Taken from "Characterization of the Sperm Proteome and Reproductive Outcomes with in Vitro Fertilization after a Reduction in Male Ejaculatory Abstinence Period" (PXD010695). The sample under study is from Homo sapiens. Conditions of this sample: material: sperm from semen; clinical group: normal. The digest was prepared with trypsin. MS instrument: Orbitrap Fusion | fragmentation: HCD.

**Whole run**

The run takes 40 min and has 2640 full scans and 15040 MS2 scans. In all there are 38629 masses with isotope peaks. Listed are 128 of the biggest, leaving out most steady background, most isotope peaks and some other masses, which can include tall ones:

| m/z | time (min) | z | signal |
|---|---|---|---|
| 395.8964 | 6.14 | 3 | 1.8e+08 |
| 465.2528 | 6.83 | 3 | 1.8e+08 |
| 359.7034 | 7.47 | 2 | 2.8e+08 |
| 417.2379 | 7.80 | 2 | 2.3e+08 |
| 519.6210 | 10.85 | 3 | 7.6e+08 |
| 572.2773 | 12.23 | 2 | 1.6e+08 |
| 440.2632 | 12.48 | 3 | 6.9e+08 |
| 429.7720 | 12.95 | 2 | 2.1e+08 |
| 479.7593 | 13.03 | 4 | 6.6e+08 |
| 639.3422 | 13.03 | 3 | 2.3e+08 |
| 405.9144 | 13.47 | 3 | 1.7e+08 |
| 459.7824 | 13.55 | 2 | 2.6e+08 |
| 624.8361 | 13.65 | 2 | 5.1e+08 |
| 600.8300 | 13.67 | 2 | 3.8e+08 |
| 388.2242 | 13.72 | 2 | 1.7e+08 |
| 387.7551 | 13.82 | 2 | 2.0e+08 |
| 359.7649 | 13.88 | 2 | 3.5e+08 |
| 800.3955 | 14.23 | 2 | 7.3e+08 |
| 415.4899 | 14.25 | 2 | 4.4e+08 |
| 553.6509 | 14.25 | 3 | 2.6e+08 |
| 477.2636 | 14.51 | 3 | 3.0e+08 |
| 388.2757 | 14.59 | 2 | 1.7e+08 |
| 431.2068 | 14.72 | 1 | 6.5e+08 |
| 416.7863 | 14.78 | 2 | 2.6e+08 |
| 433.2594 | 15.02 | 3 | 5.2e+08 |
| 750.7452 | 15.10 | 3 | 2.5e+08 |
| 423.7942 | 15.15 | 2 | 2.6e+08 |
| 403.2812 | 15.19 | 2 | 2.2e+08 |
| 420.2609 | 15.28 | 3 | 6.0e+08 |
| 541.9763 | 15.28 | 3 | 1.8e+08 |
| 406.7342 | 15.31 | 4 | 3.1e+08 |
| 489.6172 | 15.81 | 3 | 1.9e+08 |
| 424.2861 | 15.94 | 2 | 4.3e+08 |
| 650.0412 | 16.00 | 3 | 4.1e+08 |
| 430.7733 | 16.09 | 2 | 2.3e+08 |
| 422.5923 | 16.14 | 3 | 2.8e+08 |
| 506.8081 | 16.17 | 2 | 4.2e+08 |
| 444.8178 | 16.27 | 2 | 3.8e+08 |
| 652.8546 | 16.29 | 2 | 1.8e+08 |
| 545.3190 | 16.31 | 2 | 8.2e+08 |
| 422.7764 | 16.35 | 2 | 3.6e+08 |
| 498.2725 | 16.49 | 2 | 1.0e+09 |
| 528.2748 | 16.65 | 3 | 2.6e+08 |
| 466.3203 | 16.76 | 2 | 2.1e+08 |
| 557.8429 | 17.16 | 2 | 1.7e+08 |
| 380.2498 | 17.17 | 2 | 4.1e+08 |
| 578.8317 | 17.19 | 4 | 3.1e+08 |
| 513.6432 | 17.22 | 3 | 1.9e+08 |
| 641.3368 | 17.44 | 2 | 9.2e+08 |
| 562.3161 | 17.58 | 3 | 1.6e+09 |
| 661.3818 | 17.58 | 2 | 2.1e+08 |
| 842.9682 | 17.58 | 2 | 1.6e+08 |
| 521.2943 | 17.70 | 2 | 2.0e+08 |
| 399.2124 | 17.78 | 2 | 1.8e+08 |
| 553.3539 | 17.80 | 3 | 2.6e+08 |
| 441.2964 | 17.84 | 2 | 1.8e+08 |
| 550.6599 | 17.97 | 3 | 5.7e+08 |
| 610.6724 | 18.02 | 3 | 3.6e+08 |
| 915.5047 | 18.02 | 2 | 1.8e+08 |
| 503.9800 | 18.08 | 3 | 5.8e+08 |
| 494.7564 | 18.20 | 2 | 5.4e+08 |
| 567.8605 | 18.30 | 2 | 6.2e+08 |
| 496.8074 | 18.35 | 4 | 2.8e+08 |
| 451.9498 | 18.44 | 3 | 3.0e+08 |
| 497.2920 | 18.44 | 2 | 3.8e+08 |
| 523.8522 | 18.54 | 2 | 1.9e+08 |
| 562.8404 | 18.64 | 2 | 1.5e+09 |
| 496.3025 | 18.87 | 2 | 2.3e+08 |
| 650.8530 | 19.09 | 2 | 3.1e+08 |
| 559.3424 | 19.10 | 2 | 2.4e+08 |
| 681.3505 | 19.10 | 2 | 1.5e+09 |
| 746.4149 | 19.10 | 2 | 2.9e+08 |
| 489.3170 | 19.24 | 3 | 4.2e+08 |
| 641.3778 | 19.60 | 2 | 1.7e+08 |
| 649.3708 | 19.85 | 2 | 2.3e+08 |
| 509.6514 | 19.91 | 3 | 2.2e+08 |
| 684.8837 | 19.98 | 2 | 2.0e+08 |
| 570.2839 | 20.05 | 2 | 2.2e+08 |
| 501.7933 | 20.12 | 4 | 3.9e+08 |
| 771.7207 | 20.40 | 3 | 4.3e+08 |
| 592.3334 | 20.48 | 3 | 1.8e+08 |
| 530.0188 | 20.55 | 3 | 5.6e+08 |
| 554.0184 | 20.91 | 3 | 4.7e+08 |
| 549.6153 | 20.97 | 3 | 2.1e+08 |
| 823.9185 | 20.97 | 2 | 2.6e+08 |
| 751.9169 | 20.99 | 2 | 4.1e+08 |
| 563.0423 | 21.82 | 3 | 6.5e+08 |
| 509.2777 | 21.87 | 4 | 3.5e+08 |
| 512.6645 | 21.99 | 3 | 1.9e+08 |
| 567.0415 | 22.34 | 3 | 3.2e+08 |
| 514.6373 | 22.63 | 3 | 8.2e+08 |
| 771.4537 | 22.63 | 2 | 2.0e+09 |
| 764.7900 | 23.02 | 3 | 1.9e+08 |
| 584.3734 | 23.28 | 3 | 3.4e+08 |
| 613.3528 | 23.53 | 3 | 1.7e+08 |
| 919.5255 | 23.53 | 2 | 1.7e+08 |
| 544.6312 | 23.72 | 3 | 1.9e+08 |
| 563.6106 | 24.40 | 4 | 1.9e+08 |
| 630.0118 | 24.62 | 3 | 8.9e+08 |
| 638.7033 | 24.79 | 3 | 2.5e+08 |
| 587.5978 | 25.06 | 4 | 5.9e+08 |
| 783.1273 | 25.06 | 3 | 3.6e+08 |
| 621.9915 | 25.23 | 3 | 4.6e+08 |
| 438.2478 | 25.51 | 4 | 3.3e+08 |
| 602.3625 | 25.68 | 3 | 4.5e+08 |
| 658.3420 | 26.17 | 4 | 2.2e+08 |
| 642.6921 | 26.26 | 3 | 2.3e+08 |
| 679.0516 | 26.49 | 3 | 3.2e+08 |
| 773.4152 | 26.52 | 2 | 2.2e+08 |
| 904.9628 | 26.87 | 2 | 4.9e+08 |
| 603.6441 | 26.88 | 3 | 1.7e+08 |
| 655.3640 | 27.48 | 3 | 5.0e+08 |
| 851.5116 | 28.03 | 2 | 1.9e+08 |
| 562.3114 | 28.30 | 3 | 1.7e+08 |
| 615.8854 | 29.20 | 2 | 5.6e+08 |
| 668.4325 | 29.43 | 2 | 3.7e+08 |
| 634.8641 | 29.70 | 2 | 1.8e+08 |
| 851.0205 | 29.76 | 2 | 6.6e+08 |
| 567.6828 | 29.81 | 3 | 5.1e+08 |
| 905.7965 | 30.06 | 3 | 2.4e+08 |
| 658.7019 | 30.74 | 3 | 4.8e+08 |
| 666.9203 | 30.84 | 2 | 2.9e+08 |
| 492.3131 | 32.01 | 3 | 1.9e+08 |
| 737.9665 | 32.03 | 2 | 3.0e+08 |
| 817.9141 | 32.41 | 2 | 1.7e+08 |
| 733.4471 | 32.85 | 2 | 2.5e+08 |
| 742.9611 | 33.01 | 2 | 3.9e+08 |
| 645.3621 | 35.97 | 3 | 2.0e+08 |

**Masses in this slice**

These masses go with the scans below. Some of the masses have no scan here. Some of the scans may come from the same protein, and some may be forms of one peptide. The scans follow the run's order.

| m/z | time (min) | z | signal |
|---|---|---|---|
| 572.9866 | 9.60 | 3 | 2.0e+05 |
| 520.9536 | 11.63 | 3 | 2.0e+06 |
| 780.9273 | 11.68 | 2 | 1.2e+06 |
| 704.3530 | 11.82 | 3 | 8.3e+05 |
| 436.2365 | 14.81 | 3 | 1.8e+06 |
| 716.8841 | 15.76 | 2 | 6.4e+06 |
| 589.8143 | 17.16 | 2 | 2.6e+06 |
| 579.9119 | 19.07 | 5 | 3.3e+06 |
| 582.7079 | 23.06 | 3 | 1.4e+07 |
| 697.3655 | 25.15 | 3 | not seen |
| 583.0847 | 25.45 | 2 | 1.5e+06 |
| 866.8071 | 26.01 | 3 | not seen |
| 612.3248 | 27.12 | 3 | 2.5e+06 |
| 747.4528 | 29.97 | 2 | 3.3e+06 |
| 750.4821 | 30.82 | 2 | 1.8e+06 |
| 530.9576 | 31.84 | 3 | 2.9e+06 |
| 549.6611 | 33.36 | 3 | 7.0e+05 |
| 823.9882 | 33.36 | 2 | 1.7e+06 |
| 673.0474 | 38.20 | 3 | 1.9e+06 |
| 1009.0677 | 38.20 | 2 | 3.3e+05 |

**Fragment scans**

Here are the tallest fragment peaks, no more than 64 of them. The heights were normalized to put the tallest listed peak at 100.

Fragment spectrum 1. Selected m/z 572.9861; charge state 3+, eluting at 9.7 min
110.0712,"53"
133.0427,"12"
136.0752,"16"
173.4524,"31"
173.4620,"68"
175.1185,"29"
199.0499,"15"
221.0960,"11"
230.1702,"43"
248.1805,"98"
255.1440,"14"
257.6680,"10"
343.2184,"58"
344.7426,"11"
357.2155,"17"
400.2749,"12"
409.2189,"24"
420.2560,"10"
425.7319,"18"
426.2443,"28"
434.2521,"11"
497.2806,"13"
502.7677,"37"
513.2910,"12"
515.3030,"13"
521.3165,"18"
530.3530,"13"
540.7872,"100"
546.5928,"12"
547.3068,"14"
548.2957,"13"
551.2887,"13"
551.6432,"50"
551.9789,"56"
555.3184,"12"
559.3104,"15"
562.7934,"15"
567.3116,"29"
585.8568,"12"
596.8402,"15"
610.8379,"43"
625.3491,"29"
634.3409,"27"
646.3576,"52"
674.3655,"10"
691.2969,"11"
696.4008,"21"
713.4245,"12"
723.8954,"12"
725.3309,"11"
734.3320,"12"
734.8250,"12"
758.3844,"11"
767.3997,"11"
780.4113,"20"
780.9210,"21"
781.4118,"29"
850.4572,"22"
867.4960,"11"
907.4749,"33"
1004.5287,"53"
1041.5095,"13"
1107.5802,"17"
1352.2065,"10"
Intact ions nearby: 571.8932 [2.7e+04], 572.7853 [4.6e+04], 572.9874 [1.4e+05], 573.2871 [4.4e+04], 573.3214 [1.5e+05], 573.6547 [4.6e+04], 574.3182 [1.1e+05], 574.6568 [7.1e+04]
Rank 1: [+229.1629]-RQQAPGPQQAPGPR [0.99]
Peak assignments: y1 175.1185, cleaved tag 230.1702, y2-NH3 255.1440, b2²⁺ 257.6680, b4²⁺ 357.2155, y4-NH3 409.2189, y8²⁺ 425.7319, y4 426.2443, b6²⁺ 434.2521, y5 497.2806, y10²⁺ 502.7677, p-NH3³⁺ 567.3116, b9²⁺ 610.8379, y6 625.3491, b10²⁺ 646.3576, b4-NH3 696.4008, b4 713.4245, y8 850.4572, b6 867.4960, y9 907.4749, y10 1004.5287

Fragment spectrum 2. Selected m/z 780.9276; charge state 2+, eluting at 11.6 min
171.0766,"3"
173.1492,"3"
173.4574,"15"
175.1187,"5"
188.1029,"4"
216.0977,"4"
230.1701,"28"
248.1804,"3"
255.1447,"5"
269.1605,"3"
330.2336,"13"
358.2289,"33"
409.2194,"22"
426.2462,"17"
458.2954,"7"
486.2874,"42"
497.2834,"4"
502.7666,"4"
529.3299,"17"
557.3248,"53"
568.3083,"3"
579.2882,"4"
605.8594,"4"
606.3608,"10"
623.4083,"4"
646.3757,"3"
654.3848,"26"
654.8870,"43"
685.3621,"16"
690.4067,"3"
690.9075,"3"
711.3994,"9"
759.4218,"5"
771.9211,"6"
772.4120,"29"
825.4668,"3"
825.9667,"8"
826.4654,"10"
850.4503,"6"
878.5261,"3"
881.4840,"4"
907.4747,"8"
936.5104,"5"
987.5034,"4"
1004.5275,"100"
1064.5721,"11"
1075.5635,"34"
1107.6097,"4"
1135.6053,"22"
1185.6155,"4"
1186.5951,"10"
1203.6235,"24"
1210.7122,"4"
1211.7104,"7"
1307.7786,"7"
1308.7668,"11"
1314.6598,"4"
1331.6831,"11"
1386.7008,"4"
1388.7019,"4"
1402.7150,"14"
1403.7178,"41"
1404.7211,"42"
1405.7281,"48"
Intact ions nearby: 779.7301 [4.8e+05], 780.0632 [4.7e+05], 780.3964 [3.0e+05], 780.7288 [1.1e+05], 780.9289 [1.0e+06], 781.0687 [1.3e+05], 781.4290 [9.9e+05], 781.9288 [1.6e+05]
Compared with scan 1, the neutral mass is about 156.10 Da lighter. Recurring here: scan 1's y1, y4, y5, y8, y9, y10 and y10²⁺. Moved by the same mass: scan 1's b4 to 557.3248 (b3 here), b6 to 711.3994 (b5 here).
Rank 1: [+229.1629]-QQAPGPQQAPGPR [0.99]
Peak assignments: y1 175.1187, cleaved tag 230.1701, y2-NH3 255.1447, a1 330.2336, b1 358.2289, y4-NH3 409.2194, y4 426.2462, a2 458.2954, b2 486.2874, y5 497.2834, y10²⁺ 502.7666, a3 529.3299, b3 557.3248, internal PGPQQA 579.2882, b5 711.3994, p-H2O²⁺ 771.9211, p-NH3²⁺ 772.4120, y8 850.4503, y9 907.4747, b7 936.5104, y10-NH3 987.5034, y10 1004.5275, b8 1064.5721, y11 1075.5635, a9 1107.6097, b9 1135.6053, y12-NH3 1186.5951, y12 1203.6235

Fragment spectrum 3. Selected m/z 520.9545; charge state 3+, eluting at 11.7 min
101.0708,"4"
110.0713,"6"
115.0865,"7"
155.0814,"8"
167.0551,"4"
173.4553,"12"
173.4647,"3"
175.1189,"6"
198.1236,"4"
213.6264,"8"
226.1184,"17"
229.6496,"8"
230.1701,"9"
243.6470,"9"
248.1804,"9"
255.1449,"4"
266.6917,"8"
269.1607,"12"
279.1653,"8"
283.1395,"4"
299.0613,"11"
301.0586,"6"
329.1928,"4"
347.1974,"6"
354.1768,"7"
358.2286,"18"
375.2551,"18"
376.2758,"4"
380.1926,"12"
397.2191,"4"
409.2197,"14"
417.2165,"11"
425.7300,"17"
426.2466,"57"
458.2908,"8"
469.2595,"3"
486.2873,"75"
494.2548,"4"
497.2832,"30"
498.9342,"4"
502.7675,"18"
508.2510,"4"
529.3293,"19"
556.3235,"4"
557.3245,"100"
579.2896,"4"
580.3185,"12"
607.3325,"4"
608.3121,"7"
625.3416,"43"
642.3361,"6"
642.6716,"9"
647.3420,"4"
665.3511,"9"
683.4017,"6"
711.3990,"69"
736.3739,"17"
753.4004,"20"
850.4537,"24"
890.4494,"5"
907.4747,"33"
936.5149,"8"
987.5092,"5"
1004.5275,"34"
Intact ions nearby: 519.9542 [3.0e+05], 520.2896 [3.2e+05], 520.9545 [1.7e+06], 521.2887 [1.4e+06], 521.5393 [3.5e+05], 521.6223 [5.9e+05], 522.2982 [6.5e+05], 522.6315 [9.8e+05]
Same neutral mass as scan 2, at another charge and at about the same time. The peaks in common include that scan's b7, y1, y4, y5, y8, y9, y10 and y10²⁺.
Rank 1: [+229.1629]-QQAPGPQQAPGPR [0.99]
Peak assignments: immonium Q 101.0708, internal PG 155.0814, y1 175.1189, internal PQ-CO 198.1236, y4²⁺ 213.6264, internal PQ 226.1184, cleaved tag 230.1701, y2-NH3 255.1449, internal GPQ 283.1395, y3 329.1928, internal PQQ 354.1768, b1 358.2286, internal PGPQ 380.1926, y4-NH3 409.2197, y8-NH3²⁺ 417.2165, y8²⁺ 425.7300, y4 426.2466, a2 458.2908, b2-NH3 469.2595, b2 486.2873, y10-NH3²⁺ 494.2548, y5 497.2832, y10²⁺ 502.7675, internal PGPQQ 508.2510, a3 529.3293, b3 557.3245, internal PGPQQA 579.2896, y6-NH3 608.3121, y6 625.3416, a5 683.4017, b5 711.3990, y7-NH3 736.3739, y7 753.4004, y8 850.4537, y9-NH3 890.4494, y9 907.4747, b7 936.5149, y10-NH3 987.5092, y10 1004.5275

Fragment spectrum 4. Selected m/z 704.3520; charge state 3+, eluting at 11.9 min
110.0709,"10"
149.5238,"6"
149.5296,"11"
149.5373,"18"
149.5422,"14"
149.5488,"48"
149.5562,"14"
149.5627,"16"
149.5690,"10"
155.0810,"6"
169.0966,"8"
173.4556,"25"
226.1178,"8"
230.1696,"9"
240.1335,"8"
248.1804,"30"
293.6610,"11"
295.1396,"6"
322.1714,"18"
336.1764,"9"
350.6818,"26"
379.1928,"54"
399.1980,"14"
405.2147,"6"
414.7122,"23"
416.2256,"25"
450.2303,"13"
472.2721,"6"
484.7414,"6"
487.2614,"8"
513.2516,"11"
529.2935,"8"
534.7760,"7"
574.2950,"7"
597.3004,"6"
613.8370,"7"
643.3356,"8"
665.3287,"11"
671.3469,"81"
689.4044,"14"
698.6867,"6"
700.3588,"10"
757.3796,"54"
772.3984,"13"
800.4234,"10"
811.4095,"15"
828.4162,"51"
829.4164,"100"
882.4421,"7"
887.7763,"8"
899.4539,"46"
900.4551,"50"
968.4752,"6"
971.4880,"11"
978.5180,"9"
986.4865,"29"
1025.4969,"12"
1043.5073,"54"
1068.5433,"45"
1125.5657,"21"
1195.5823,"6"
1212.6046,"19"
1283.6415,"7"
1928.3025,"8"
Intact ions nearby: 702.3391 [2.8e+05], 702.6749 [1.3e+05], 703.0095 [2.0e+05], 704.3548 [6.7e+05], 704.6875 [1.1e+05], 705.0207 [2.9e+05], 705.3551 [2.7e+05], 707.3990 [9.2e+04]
Rank 1: [+229.1629]-GGGAGGGGGAASGPAAGTPSAPGSR [0.99]
Peak assignments: internal GP 155.0810, internal PA 169.0966, internal GPA 226.1178, cleaved tag 230.1696, internal PAA 240.1335, y7²⁺ 336.1764, y4-NH3 399.1980, y4 416.2256, b4 472.2721, y5 487.2614, b5 529.2935, y12²⁺ 534.7760, y6 574.2950, b7 643.3356, y7 671.3469, b8 700.3588, b9 757.3796, y8 772.3984, a10 800.4234, y9-H2O 811.4095, b10 828.4162, y9 829.4164, y10-H2O 882.4421, b11 899.4539, y10 900.4551, b12-H2O 968.4752, y11 971.4880, b12 986.4865, b13-H2O 1025.4969, b13 1043.5073, y12 1068.5433, y13 1125.5657, y14 1212.6046, y15 1283.6415

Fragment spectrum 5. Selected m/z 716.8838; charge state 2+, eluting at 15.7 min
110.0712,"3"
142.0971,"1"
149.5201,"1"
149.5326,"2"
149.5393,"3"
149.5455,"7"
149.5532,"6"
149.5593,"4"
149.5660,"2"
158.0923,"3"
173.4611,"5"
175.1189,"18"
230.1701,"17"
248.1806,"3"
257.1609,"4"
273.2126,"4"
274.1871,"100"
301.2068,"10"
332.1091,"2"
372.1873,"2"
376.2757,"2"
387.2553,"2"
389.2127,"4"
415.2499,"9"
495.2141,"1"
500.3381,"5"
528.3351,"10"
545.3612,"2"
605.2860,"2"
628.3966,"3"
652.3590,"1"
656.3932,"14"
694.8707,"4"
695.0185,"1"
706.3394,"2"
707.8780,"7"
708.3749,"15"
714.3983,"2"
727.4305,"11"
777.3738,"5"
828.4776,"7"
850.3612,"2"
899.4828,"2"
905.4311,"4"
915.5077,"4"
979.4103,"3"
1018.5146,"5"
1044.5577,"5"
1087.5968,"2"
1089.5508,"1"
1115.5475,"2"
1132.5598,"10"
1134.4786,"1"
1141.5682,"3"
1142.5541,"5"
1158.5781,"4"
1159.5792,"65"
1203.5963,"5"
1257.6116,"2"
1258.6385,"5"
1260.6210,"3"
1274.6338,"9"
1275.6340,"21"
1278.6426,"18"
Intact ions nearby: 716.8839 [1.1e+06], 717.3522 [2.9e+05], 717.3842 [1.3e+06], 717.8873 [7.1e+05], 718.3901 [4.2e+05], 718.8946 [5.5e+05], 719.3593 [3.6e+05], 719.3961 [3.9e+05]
Rank 1: [+229.1629]-ANLQATSEDVR [0.99]
Peak assignments: y1-NH3 158.0923, y1 175.1189, cleaved tag 230.1701, y2-NH3 257.1609, a1 273.2126, y2 274.1871, b1 301.2068, internal SED 332.1091, y3-NH3 372.1873, a2 387.2553, y3 389.2127, b2 415.2499, a3 500.3381, b3 528.3351, y5 605.2860, a4 628.3966, b4 656.3932, y6 706.3394, p-H2O²⁺ 707.8780, p-NH3²⁺ 708.3749, b5 727.4305, y7 777.3738, b6 828.4776, y8 905.4311, b7 915.5077, y9 1018.5146, b8 1044.5577, y10 1132.5598, b9-H2O 1141.5682, b9-NH3 1142.5541, b9 1159.5792, b10 1258.6385

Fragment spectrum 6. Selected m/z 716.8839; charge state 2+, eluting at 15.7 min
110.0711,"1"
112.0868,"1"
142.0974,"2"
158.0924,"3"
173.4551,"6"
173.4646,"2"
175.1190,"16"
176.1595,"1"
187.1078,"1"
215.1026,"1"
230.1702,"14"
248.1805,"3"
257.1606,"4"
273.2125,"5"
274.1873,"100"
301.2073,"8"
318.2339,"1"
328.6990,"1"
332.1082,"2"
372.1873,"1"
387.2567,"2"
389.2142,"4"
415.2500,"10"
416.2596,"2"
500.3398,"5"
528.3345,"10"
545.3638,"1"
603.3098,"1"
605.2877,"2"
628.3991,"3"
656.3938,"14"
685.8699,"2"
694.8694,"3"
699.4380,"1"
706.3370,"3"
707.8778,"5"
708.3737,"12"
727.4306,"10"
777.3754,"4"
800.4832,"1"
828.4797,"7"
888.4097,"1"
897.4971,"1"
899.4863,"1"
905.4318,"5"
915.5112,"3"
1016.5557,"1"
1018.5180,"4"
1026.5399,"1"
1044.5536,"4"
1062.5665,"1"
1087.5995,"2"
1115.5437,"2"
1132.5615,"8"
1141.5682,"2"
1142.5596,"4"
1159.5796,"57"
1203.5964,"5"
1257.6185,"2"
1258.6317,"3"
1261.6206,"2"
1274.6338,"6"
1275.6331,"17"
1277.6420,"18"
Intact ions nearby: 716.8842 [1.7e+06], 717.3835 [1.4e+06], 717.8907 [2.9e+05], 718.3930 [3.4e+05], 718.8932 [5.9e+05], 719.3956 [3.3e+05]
Same precursor as scan 5 and at about the same time. The peaks in common include scan 5's y2, y3, y5, y6, y7, y8, y9 and y10.
Rank 1: [+229.1629]-ANLQATSEDVR [0.99]
Peak assignments: immonium R-NH3 112.0868, y1-NH3 158.0924, y1 175.1190, internal DV-CO 187.1078, internal DV 215.1026, cleaved tag 230.1702, y2-NH3 257.1606, a1 273.2125, y2 274.1873, b1 301.2073, internal SED 332.1082, y3-NH3 372.1873, a2 387.2567, y3 389.2142, b2 415.2500, a3 500.3398, b3 528.3345, y5 605.2877, a4 628.3991, b4 656.3938, a5 699.4380, y6 706.3370, p-H2O²⁺ 707.8778, p-NH3²⁺ 708.3737, b5 727.4306, y7 777.3754, a6 800.4832, b6 828.4797, y8-NH3 888.4097, b7-H2O 897.4971, y8 905.4318, b7 915.5112, a8 1016.5557, y9 1018.5180, b8-H2O 1026.5399, b8 1044.5536, y10 1132.5615, b9-H2O 1141.5682, b9-NH3 1142.5596, b9 1159.5796

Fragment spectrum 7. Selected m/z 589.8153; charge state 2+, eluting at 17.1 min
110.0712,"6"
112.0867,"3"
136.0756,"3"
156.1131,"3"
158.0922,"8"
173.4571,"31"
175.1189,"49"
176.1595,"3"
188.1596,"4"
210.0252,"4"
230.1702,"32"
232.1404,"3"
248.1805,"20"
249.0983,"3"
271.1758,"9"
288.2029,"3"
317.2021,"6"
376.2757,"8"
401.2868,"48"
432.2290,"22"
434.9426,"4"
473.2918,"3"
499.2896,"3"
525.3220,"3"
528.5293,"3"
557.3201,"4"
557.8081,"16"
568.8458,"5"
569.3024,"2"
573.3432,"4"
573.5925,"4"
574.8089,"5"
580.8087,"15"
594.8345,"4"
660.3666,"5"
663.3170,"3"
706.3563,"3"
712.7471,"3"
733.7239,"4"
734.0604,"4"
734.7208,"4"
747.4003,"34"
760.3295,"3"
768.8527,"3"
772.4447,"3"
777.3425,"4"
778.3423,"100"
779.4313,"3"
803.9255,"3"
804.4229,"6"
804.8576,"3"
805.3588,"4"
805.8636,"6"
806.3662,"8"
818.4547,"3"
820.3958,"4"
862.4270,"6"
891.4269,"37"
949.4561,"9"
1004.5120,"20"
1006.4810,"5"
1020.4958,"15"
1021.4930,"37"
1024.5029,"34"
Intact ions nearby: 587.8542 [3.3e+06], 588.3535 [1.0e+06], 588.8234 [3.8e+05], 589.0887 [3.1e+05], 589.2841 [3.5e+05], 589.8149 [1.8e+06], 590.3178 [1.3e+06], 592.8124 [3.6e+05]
Rank 1: [+229.1629]-SDSGSDLLR [0.99]
Peak assignments: immonium R-NH3 112.0867, y1-NH3 158.0922, y1 175.1189, cleaved tag 230.1702, y2-NH3 271.1758, y2 288.2029, b1 317.2021, y3 401.2868, b2 432.2290, y4-NH3 499.2896, p-H2O²⁺ 580.8087, y6 660.3666, b5 663.3170, y7 747.4003, b6-H2O 760.3295, b6 778.3423, y8 862.4270, b7 891.4269, b8 1004.5120

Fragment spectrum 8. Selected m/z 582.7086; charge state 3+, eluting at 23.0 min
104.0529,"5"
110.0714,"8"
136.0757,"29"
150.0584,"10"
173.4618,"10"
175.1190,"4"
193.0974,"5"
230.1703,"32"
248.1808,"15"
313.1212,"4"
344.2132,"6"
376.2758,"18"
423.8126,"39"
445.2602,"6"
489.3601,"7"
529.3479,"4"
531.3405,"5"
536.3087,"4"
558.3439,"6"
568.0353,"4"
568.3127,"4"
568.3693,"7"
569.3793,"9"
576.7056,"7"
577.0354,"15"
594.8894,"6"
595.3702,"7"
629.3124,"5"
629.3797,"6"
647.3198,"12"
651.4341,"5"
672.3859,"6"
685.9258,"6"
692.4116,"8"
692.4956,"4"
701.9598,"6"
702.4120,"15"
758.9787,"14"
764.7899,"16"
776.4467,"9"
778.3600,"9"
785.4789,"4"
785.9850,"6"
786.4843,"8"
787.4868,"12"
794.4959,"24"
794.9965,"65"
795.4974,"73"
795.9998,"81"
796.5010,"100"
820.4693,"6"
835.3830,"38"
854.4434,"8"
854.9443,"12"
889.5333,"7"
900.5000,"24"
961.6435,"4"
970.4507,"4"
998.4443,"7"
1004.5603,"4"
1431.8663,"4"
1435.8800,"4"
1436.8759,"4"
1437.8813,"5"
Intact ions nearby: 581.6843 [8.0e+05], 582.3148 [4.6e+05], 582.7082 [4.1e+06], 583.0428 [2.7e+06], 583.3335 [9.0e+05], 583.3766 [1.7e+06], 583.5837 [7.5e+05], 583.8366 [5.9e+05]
Rank 1: [+229.1629]-NTLNIDK[+229.1629]LK[+229.1629] [0.99]
Peak assignments: cleaved tag 230.1703, b1 344.2132, y1 376.2758, y3²⁺ 423.8126, b2 445.2602, y2 489.3601, b3 558.3439, p-H2O³⁺ 576.7056, p-NH3³⁺ 577.0354, y6²⁺ 594.8894, b7²⁺ 629.3797, y7²⁺ 651.4341, b4 672.3859, b8²⁺ 685.9258, y8²⁺ 701.9598, b5 785.4789, b6 900.5000, y4 961.6435

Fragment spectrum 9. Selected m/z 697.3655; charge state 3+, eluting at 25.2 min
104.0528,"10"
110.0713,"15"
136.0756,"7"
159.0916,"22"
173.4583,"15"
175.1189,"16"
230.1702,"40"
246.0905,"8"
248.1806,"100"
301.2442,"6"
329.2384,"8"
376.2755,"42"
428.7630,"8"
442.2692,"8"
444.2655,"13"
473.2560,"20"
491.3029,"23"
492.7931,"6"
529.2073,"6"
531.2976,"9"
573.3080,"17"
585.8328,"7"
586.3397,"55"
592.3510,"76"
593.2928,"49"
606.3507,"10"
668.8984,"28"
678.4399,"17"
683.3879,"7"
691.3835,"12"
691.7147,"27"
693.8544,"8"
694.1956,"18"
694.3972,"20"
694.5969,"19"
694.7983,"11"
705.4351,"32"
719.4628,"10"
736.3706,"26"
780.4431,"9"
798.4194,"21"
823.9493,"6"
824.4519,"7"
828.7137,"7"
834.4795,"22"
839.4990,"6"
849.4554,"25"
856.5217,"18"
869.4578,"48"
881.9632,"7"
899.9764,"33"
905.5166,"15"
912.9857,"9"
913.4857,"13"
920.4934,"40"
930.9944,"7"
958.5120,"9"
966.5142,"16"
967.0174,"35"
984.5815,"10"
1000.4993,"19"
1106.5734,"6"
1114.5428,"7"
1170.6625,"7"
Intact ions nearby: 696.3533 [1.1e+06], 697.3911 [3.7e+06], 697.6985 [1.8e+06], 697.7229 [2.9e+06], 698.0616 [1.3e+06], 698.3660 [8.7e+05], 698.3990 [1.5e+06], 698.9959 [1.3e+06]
Rank 1: [+229.1629]-QDLPN[+0.9840]AMNAAEITDK[+229.1629] [0.98]
Peak assignments: immonium M 104.0528, cleaved tag 230.1702, y1 376.2755, b2 473.2560, y2 491.3029, internal PN[+0.9840]AMN 529.2073, b3 586.3397, y3 592.3510, b4 683.3879, y4 705.4351, b5 798.4194, y5 834.4795, b6 869.4578, y6 905.5166, b7 1000.4993, b8 1114.5428

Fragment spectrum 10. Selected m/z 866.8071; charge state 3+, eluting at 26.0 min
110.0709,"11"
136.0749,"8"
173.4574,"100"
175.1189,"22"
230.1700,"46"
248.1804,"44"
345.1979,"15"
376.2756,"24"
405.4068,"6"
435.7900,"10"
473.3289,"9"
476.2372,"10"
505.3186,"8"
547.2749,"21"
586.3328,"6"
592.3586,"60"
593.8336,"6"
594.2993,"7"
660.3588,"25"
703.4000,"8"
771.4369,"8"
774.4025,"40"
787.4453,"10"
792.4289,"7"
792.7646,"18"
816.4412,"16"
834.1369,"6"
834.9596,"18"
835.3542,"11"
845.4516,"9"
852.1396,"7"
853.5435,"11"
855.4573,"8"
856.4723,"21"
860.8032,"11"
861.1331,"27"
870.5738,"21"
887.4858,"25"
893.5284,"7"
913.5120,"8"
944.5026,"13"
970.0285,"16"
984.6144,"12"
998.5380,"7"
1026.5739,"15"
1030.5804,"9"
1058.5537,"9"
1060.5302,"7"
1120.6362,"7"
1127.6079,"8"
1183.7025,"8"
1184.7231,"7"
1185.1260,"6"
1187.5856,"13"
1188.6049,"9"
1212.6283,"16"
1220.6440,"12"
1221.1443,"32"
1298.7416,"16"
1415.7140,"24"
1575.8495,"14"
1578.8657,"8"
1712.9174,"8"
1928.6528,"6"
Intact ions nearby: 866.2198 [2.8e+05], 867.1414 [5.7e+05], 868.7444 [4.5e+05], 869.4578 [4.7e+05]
Rank 1: [+229.1629]-DMALNIGNEIDAQNPQIK[+229.1629]R [0.99]
Peak assignments: y1 175.1189, cleaved tag 230.1700, b1 345.1979, y5²⁺ 435.7900, b2 476.2372, b3 547.2749, y8²⁺ 592.3586, b4 660.3588, b5 774.4025, y5-NH3 853.5435, y13²⁺ 856.4723, p-H2O³⁺ 860.8032, p-NH3³⁺ 861.1331, y5 870.5738, b6 887.4858, b7 944.5026, y15²⁺ 970.0285, y6 984.6144, y16²⁺ 1026.5739, b8 1058.5537, y18²⁺ 1127.6079, y8 1183.7025, b9 1187.5856, y9 1298.7416, b11 1415.7140

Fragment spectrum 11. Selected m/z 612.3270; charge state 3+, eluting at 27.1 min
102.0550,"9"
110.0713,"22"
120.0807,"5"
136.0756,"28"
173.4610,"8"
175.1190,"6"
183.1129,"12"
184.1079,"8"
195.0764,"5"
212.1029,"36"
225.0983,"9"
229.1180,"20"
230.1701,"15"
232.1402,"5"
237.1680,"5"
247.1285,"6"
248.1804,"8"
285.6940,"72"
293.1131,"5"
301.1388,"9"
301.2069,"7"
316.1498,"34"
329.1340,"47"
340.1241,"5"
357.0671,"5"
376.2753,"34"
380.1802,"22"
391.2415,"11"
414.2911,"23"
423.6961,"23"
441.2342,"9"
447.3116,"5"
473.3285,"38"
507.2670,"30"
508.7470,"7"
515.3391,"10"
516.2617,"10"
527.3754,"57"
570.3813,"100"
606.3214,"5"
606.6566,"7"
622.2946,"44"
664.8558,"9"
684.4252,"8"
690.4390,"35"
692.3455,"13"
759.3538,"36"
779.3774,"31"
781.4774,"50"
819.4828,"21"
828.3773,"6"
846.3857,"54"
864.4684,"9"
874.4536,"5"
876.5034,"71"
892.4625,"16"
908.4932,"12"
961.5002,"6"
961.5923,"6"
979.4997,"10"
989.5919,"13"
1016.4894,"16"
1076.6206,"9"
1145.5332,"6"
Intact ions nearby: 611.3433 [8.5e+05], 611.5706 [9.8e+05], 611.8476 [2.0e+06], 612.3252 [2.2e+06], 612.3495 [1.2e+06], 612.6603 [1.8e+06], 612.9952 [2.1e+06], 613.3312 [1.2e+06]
Rank 1: [+229.1629]-ALLYEGISHDFQGR [0.99]
Peak assignments: immonium E 102.0550, immonium H 110.0713, immonium F 120.0807, immonium Y 136.0756, y1 175.1190, internal SH 225.0983, cleaved tag 230.1701, y2 232.1402, internal YE 293.1131, b1 301.2069, internal SHD 340.1241, y6²⁺ 380.1802, b2 414.2911, y7²⁺ 423.6961, y4 507.2670, y9²⁺ 508.7470, b3 527.3754, p-H2O³⁺ 606.3214, p-NH3³⁺ 606.6566, y5 622.2946, b10²⁺ 664.8558, b4 690.4390, y6 759.3538, b5 819.4828, y7-H2O 828.3773, y7 846.3857, b6 876.5034, a7 961.5923, b7 989.5919, y9 1016.4894, b8 1076.6206, y10 1145.5332

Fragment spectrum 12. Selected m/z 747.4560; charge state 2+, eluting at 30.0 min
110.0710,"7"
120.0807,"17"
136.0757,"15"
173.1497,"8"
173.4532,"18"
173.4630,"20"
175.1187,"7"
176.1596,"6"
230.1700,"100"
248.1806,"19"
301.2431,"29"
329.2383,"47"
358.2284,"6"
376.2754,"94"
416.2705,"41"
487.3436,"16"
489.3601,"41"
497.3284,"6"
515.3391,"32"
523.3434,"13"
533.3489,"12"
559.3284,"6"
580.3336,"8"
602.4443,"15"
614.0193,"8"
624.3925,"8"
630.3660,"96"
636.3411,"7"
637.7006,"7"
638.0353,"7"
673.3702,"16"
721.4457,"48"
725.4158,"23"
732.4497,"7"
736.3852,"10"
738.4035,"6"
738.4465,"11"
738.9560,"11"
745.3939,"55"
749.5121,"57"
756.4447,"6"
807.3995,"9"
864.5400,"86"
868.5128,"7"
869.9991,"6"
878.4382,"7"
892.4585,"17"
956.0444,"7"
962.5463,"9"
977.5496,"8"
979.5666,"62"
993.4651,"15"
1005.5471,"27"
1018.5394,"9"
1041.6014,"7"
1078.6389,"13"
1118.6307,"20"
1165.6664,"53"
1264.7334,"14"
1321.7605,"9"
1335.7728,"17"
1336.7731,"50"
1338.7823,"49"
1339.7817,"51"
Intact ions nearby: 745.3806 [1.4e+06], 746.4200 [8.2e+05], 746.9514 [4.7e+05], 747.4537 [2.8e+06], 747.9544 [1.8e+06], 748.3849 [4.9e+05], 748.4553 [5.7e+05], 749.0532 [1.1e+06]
Rank 1: [+229.1629]-VSVN[+0.9840]DFIIK[+229.1629] [0.99]
Peak assignments: immonium F 120.0807, cleaved tag 230.1700, a1 301.2431, b1 329.2383, y1 376.2754, b2 416.2705, a3 487.3436, y2 489.3601, b3-H2O 497.3284, b3 515.3391, y3 602.4443, b4 630.3660, p-H2O²⁺ 738.4465, b5 745.3939, y4 749.5121, y5 864.5400, b6 892.4585, y6-NH3 962.5463, a7 977.5496, y6 979.5666, b7 1005.5471, y7 1078.6389, b8 1118.6307, y8 1165.6664

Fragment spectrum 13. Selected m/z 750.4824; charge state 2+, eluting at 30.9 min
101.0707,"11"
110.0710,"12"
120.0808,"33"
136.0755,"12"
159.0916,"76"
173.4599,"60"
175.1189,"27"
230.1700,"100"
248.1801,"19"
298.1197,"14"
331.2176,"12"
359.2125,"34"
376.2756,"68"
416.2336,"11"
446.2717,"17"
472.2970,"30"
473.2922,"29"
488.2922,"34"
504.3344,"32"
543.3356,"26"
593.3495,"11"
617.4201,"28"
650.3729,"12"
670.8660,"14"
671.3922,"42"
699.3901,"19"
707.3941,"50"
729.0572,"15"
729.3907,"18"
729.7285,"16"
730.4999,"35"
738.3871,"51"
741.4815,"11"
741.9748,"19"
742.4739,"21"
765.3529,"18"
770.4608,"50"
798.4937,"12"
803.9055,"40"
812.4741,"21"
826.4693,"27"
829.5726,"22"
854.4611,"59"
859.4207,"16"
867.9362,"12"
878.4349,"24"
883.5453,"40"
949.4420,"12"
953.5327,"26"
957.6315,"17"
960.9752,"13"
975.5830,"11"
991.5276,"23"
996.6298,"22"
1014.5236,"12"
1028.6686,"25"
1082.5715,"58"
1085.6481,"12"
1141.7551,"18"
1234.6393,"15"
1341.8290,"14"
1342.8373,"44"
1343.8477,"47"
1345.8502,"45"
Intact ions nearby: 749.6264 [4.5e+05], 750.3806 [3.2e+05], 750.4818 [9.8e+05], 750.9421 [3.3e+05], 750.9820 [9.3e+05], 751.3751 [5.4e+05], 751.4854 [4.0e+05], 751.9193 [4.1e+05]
Rank 1: [+229.1629]-ELAQVLLQK[+229.1629] [0.99]
Peak assignments: immonium Q 101.0707, cleaved tag 230.1700, a1 331.2176, b1 359.2125, y1 376.2756, b2 472.2970, y2 504.3344, b3 543.3356, y3 617.4201, b4 671.3922, y4 730.4999, p-H2O²⁺ 741.4815, p-NH3²⁺ 741.9748, p-NH3²⁺ iso1 742.4739, b5 770.4608, y5 829.5726, b6 883.5453, y6 957.6315, b7 996.6298, y7 1028.6686, y8 1141.7551

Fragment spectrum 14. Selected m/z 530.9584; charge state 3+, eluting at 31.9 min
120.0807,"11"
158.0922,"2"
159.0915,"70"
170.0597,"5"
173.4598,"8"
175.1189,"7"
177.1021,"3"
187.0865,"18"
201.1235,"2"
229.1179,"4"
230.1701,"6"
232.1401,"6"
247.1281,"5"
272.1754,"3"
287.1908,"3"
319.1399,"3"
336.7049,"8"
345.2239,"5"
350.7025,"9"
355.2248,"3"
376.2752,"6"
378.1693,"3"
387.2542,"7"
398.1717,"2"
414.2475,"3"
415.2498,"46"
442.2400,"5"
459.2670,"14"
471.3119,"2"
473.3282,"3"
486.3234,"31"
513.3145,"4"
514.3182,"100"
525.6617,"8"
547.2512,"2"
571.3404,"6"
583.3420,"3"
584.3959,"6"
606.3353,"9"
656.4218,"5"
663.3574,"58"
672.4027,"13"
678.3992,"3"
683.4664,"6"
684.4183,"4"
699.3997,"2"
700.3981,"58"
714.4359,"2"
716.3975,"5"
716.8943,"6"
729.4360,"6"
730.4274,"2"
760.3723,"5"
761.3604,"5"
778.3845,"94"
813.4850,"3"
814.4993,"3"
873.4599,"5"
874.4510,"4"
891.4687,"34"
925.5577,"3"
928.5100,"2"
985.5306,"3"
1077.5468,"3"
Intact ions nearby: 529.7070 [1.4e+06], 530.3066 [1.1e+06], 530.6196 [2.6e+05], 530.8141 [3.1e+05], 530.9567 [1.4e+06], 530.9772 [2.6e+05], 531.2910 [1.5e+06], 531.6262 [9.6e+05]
Rank 1: [+229.1629]-GQVWIN[+0.9840]GFNLGR [0.99]
Peak assignments: immonium F 120.0807, y1-NH3 158.0922, immonium W 159.0915, y1 175.1189, internal IN[+0.9840]-CO 201.1235, internal IN[+0.9840] 229.1179, cleaved tag 230.1701, y2 232.1401, b1 287.1908, internal GFN 319.1399, y3 345.2239, a2 387.2542, b2 415.2498, y4-NH3 442.2400, y4 459.2670, a3 486.3234, b3 514.3182, y5 606.3353, y6 663.3574, a4 672.4027, b4 700.3981, y7-NH3 761.3604, y7 778.3845, b5 813.4850, y8 891.4687, b6 928.5100, b7 985.5306, y9 1077.5468

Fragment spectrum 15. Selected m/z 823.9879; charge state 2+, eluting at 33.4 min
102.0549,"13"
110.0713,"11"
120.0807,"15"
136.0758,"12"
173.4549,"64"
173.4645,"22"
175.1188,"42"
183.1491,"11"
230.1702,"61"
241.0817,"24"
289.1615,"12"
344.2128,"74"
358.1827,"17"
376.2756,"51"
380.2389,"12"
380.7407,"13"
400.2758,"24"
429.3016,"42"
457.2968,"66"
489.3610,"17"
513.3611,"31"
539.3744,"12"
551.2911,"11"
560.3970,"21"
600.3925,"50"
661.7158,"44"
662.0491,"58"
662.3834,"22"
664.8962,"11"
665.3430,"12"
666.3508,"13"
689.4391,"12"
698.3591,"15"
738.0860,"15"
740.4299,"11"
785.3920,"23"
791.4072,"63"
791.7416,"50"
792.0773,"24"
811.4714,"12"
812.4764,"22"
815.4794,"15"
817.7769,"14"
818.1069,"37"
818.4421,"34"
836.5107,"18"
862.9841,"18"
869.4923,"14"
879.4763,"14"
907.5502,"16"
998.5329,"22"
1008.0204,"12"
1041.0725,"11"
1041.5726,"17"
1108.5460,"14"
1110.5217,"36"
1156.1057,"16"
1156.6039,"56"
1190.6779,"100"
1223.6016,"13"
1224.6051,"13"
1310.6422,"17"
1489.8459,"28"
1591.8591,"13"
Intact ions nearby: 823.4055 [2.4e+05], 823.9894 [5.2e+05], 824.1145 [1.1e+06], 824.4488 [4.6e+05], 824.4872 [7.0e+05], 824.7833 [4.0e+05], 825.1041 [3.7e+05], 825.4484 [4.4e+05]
Rank 1: [+229.1629]-NIPWAFEAIK[+229.1629] [0.99]
Peak assignments: immonium E 102.0549, immonium F 120.0807, cleaved tag 230.1702, b1 344.2128, y1 376.2756, a2 429.3016, b2 457.2968, y2 489.3610, y3 560.3970, y4 689.4391, b4 740.4299, b5 811.4714, p-NH3²⁺ 815.4794, y5 836.5107, y6 907.5502, y8 1190.6779

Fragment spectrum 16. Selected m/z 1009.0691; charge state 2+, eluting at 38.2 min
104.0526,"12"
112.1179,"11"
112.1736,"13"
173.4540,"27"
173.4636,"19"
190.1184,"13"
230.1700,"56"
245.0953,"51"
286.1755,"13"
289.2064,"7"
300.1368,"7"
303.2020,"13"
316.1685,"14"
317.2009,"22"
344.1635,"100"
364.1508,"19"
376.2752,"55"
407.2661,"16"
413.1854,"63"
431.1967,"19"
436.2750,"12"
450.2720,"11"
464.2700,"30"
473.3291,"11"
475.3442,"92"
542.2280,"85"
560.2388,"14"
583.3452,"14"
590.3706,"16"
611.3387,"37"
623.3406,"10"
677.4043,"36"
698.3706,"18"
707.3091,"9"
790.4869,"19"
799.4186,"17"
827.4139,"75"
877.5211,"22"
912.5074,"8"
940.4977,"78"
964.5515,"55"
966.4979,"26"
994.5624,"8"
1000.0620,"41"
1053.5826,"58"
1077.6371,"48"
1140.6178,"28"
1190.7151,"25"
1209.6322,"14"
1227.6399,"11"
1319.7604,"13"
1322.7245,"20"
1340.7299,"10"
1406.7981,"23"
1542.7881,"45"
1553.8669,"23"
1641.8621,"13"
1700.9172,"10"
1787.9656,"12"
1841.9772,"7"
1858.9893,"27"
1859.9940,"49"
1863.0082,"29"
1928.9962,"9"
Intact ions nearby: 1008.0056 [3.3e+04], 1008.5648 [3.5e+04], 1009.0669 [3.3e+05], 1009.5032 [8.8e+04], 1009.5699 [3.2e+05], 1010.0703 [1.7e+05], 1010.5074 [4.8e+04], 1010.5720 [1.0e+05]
Rank 1: [+229.1629]-SFFSEIISSISDVK[+229.1629] [0.99]
Peak assignments: cleaved tag 230.1700, a1 289.2064, b1 317.2009, internal FSE 364.1508, y1 376.2752, a2 436.2750, b2 464.2700, y2 475.3442, a3 583.3452, y3 590.3706, b3 611.3387, y4 677.4043, b4 698.3706, y5 790.4869, a5 799.4186, b5 827.4139, y6 877.5211, a6 912.5074, b6 940.4977, y7 964.5515, p-H2O²⁺ 1000.0620, b7 1053.5826, y8 1077.6371, b8 1140.6178, y9 1190.7151, b9-H2O 1209.6322, b9 1227.6399, y10 1319.7604, b10-H2O 1322.7245, b10 1340.7299, y11 1406.7981, b12 1542.7881, y12 1553.8669, b13 1641.8621, y13 1700.9172

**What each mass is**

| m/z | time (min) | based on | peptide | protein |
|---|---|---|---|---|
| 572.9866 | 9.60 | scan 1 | [+229.1629]-RQQAPGPQQAPGPR | YBX2 |
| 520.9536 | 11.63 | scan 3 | [+229.1629]-QQAPGPQQAPGPR | YBX2 |
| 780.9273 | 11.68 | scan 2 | [+229.1629]-QQAPGPQQAPGPR | YBX2 |
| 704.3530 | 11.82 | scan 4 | [+229.1629]-GGGAGGGGGAASGPAAGTPSAPGSR | YBX2 |
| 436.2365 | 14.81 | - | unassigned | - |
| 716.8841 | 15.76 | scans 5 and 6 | [+229.1629]-ANLQATSEDVR | SPATA31C2 (or a close relative) |
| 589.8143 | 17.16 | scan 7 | [+229.1629]-SDSGSDLLR | SPATA31C2 (or a close relative) |
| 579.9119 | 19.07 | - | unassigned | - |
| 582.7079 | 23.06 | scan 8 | [+229.1629]-NTLNIDK[+229.1629]LK[+229.1629] | NUP58 |
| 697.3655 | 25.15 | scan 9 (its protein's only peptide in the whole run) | [+229.1629]-QDLPN[+0.9840]AMNAAEITDK[+229.1629] | ARF1 (or a close relative) (rests on one peptide) |
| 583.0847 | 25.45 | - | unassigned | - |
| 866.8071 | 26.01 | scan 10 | [+229.1629]-DMALNIGNEIDAQNPQIK[+229.1629]R | SNAP23 |
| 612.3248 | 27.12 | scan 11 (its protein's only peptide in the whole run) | [+229.1629]-ALLYEGISHDFQGR | SPMIP1 (rests on one peptide) |
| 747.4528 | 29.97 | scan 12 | [+229.1629]-VSVN[+0.9840]DFIIK[+229.1629] | PDHX |
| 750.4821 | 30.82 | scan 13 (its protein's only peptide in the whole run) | [+229.1629]-ELAQVLLQK[+229.1629] | MMAA (rests on one peptide) |
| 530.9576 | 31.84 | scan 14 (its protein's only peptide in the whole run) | [+229.1629]-GQVWIN[+0.9840]GFNLGR | GLB1L (or a close relative) (rests on one peptide) |
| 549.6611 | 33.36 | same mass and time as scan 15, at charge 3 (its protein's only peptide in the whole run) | [+229.1629]-NIPWAFEAIK[+229.1629] | PARP4 (rests on one peptide) |
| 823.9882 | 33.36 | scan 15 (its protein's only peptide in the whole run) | [+229.1629]-NIPWAFEAIK[+229.1629] | PARP4 (rests on one peptide) |
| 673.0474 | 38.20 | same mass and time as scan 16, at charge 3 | [+229.1629]-SFFSEIISSISDVK[+229.1629] | PPP2R2A (or a close relative) |
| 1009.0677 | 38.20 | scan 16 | [+229.1629]-SFFSEIISSISDVK[+229.1629] | PPP2R2A (or a close relative) |

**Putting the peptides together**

- Scans 1, 2, 3 and 4: 3 peptides of Y-box-binding protein 2 (YBX2, Q9Y2T7). These scans cover residues 40-64 and 329-342 of its 364 residues.
- Scans 5, 6 and 7: 2 peptides of Spermatogenesis-associated protein 31C2 (SPATA31C2, B4DYI2). These scans cover residues 557-565 and 814-824 of its 1134 residues. Each could also come from a close relative.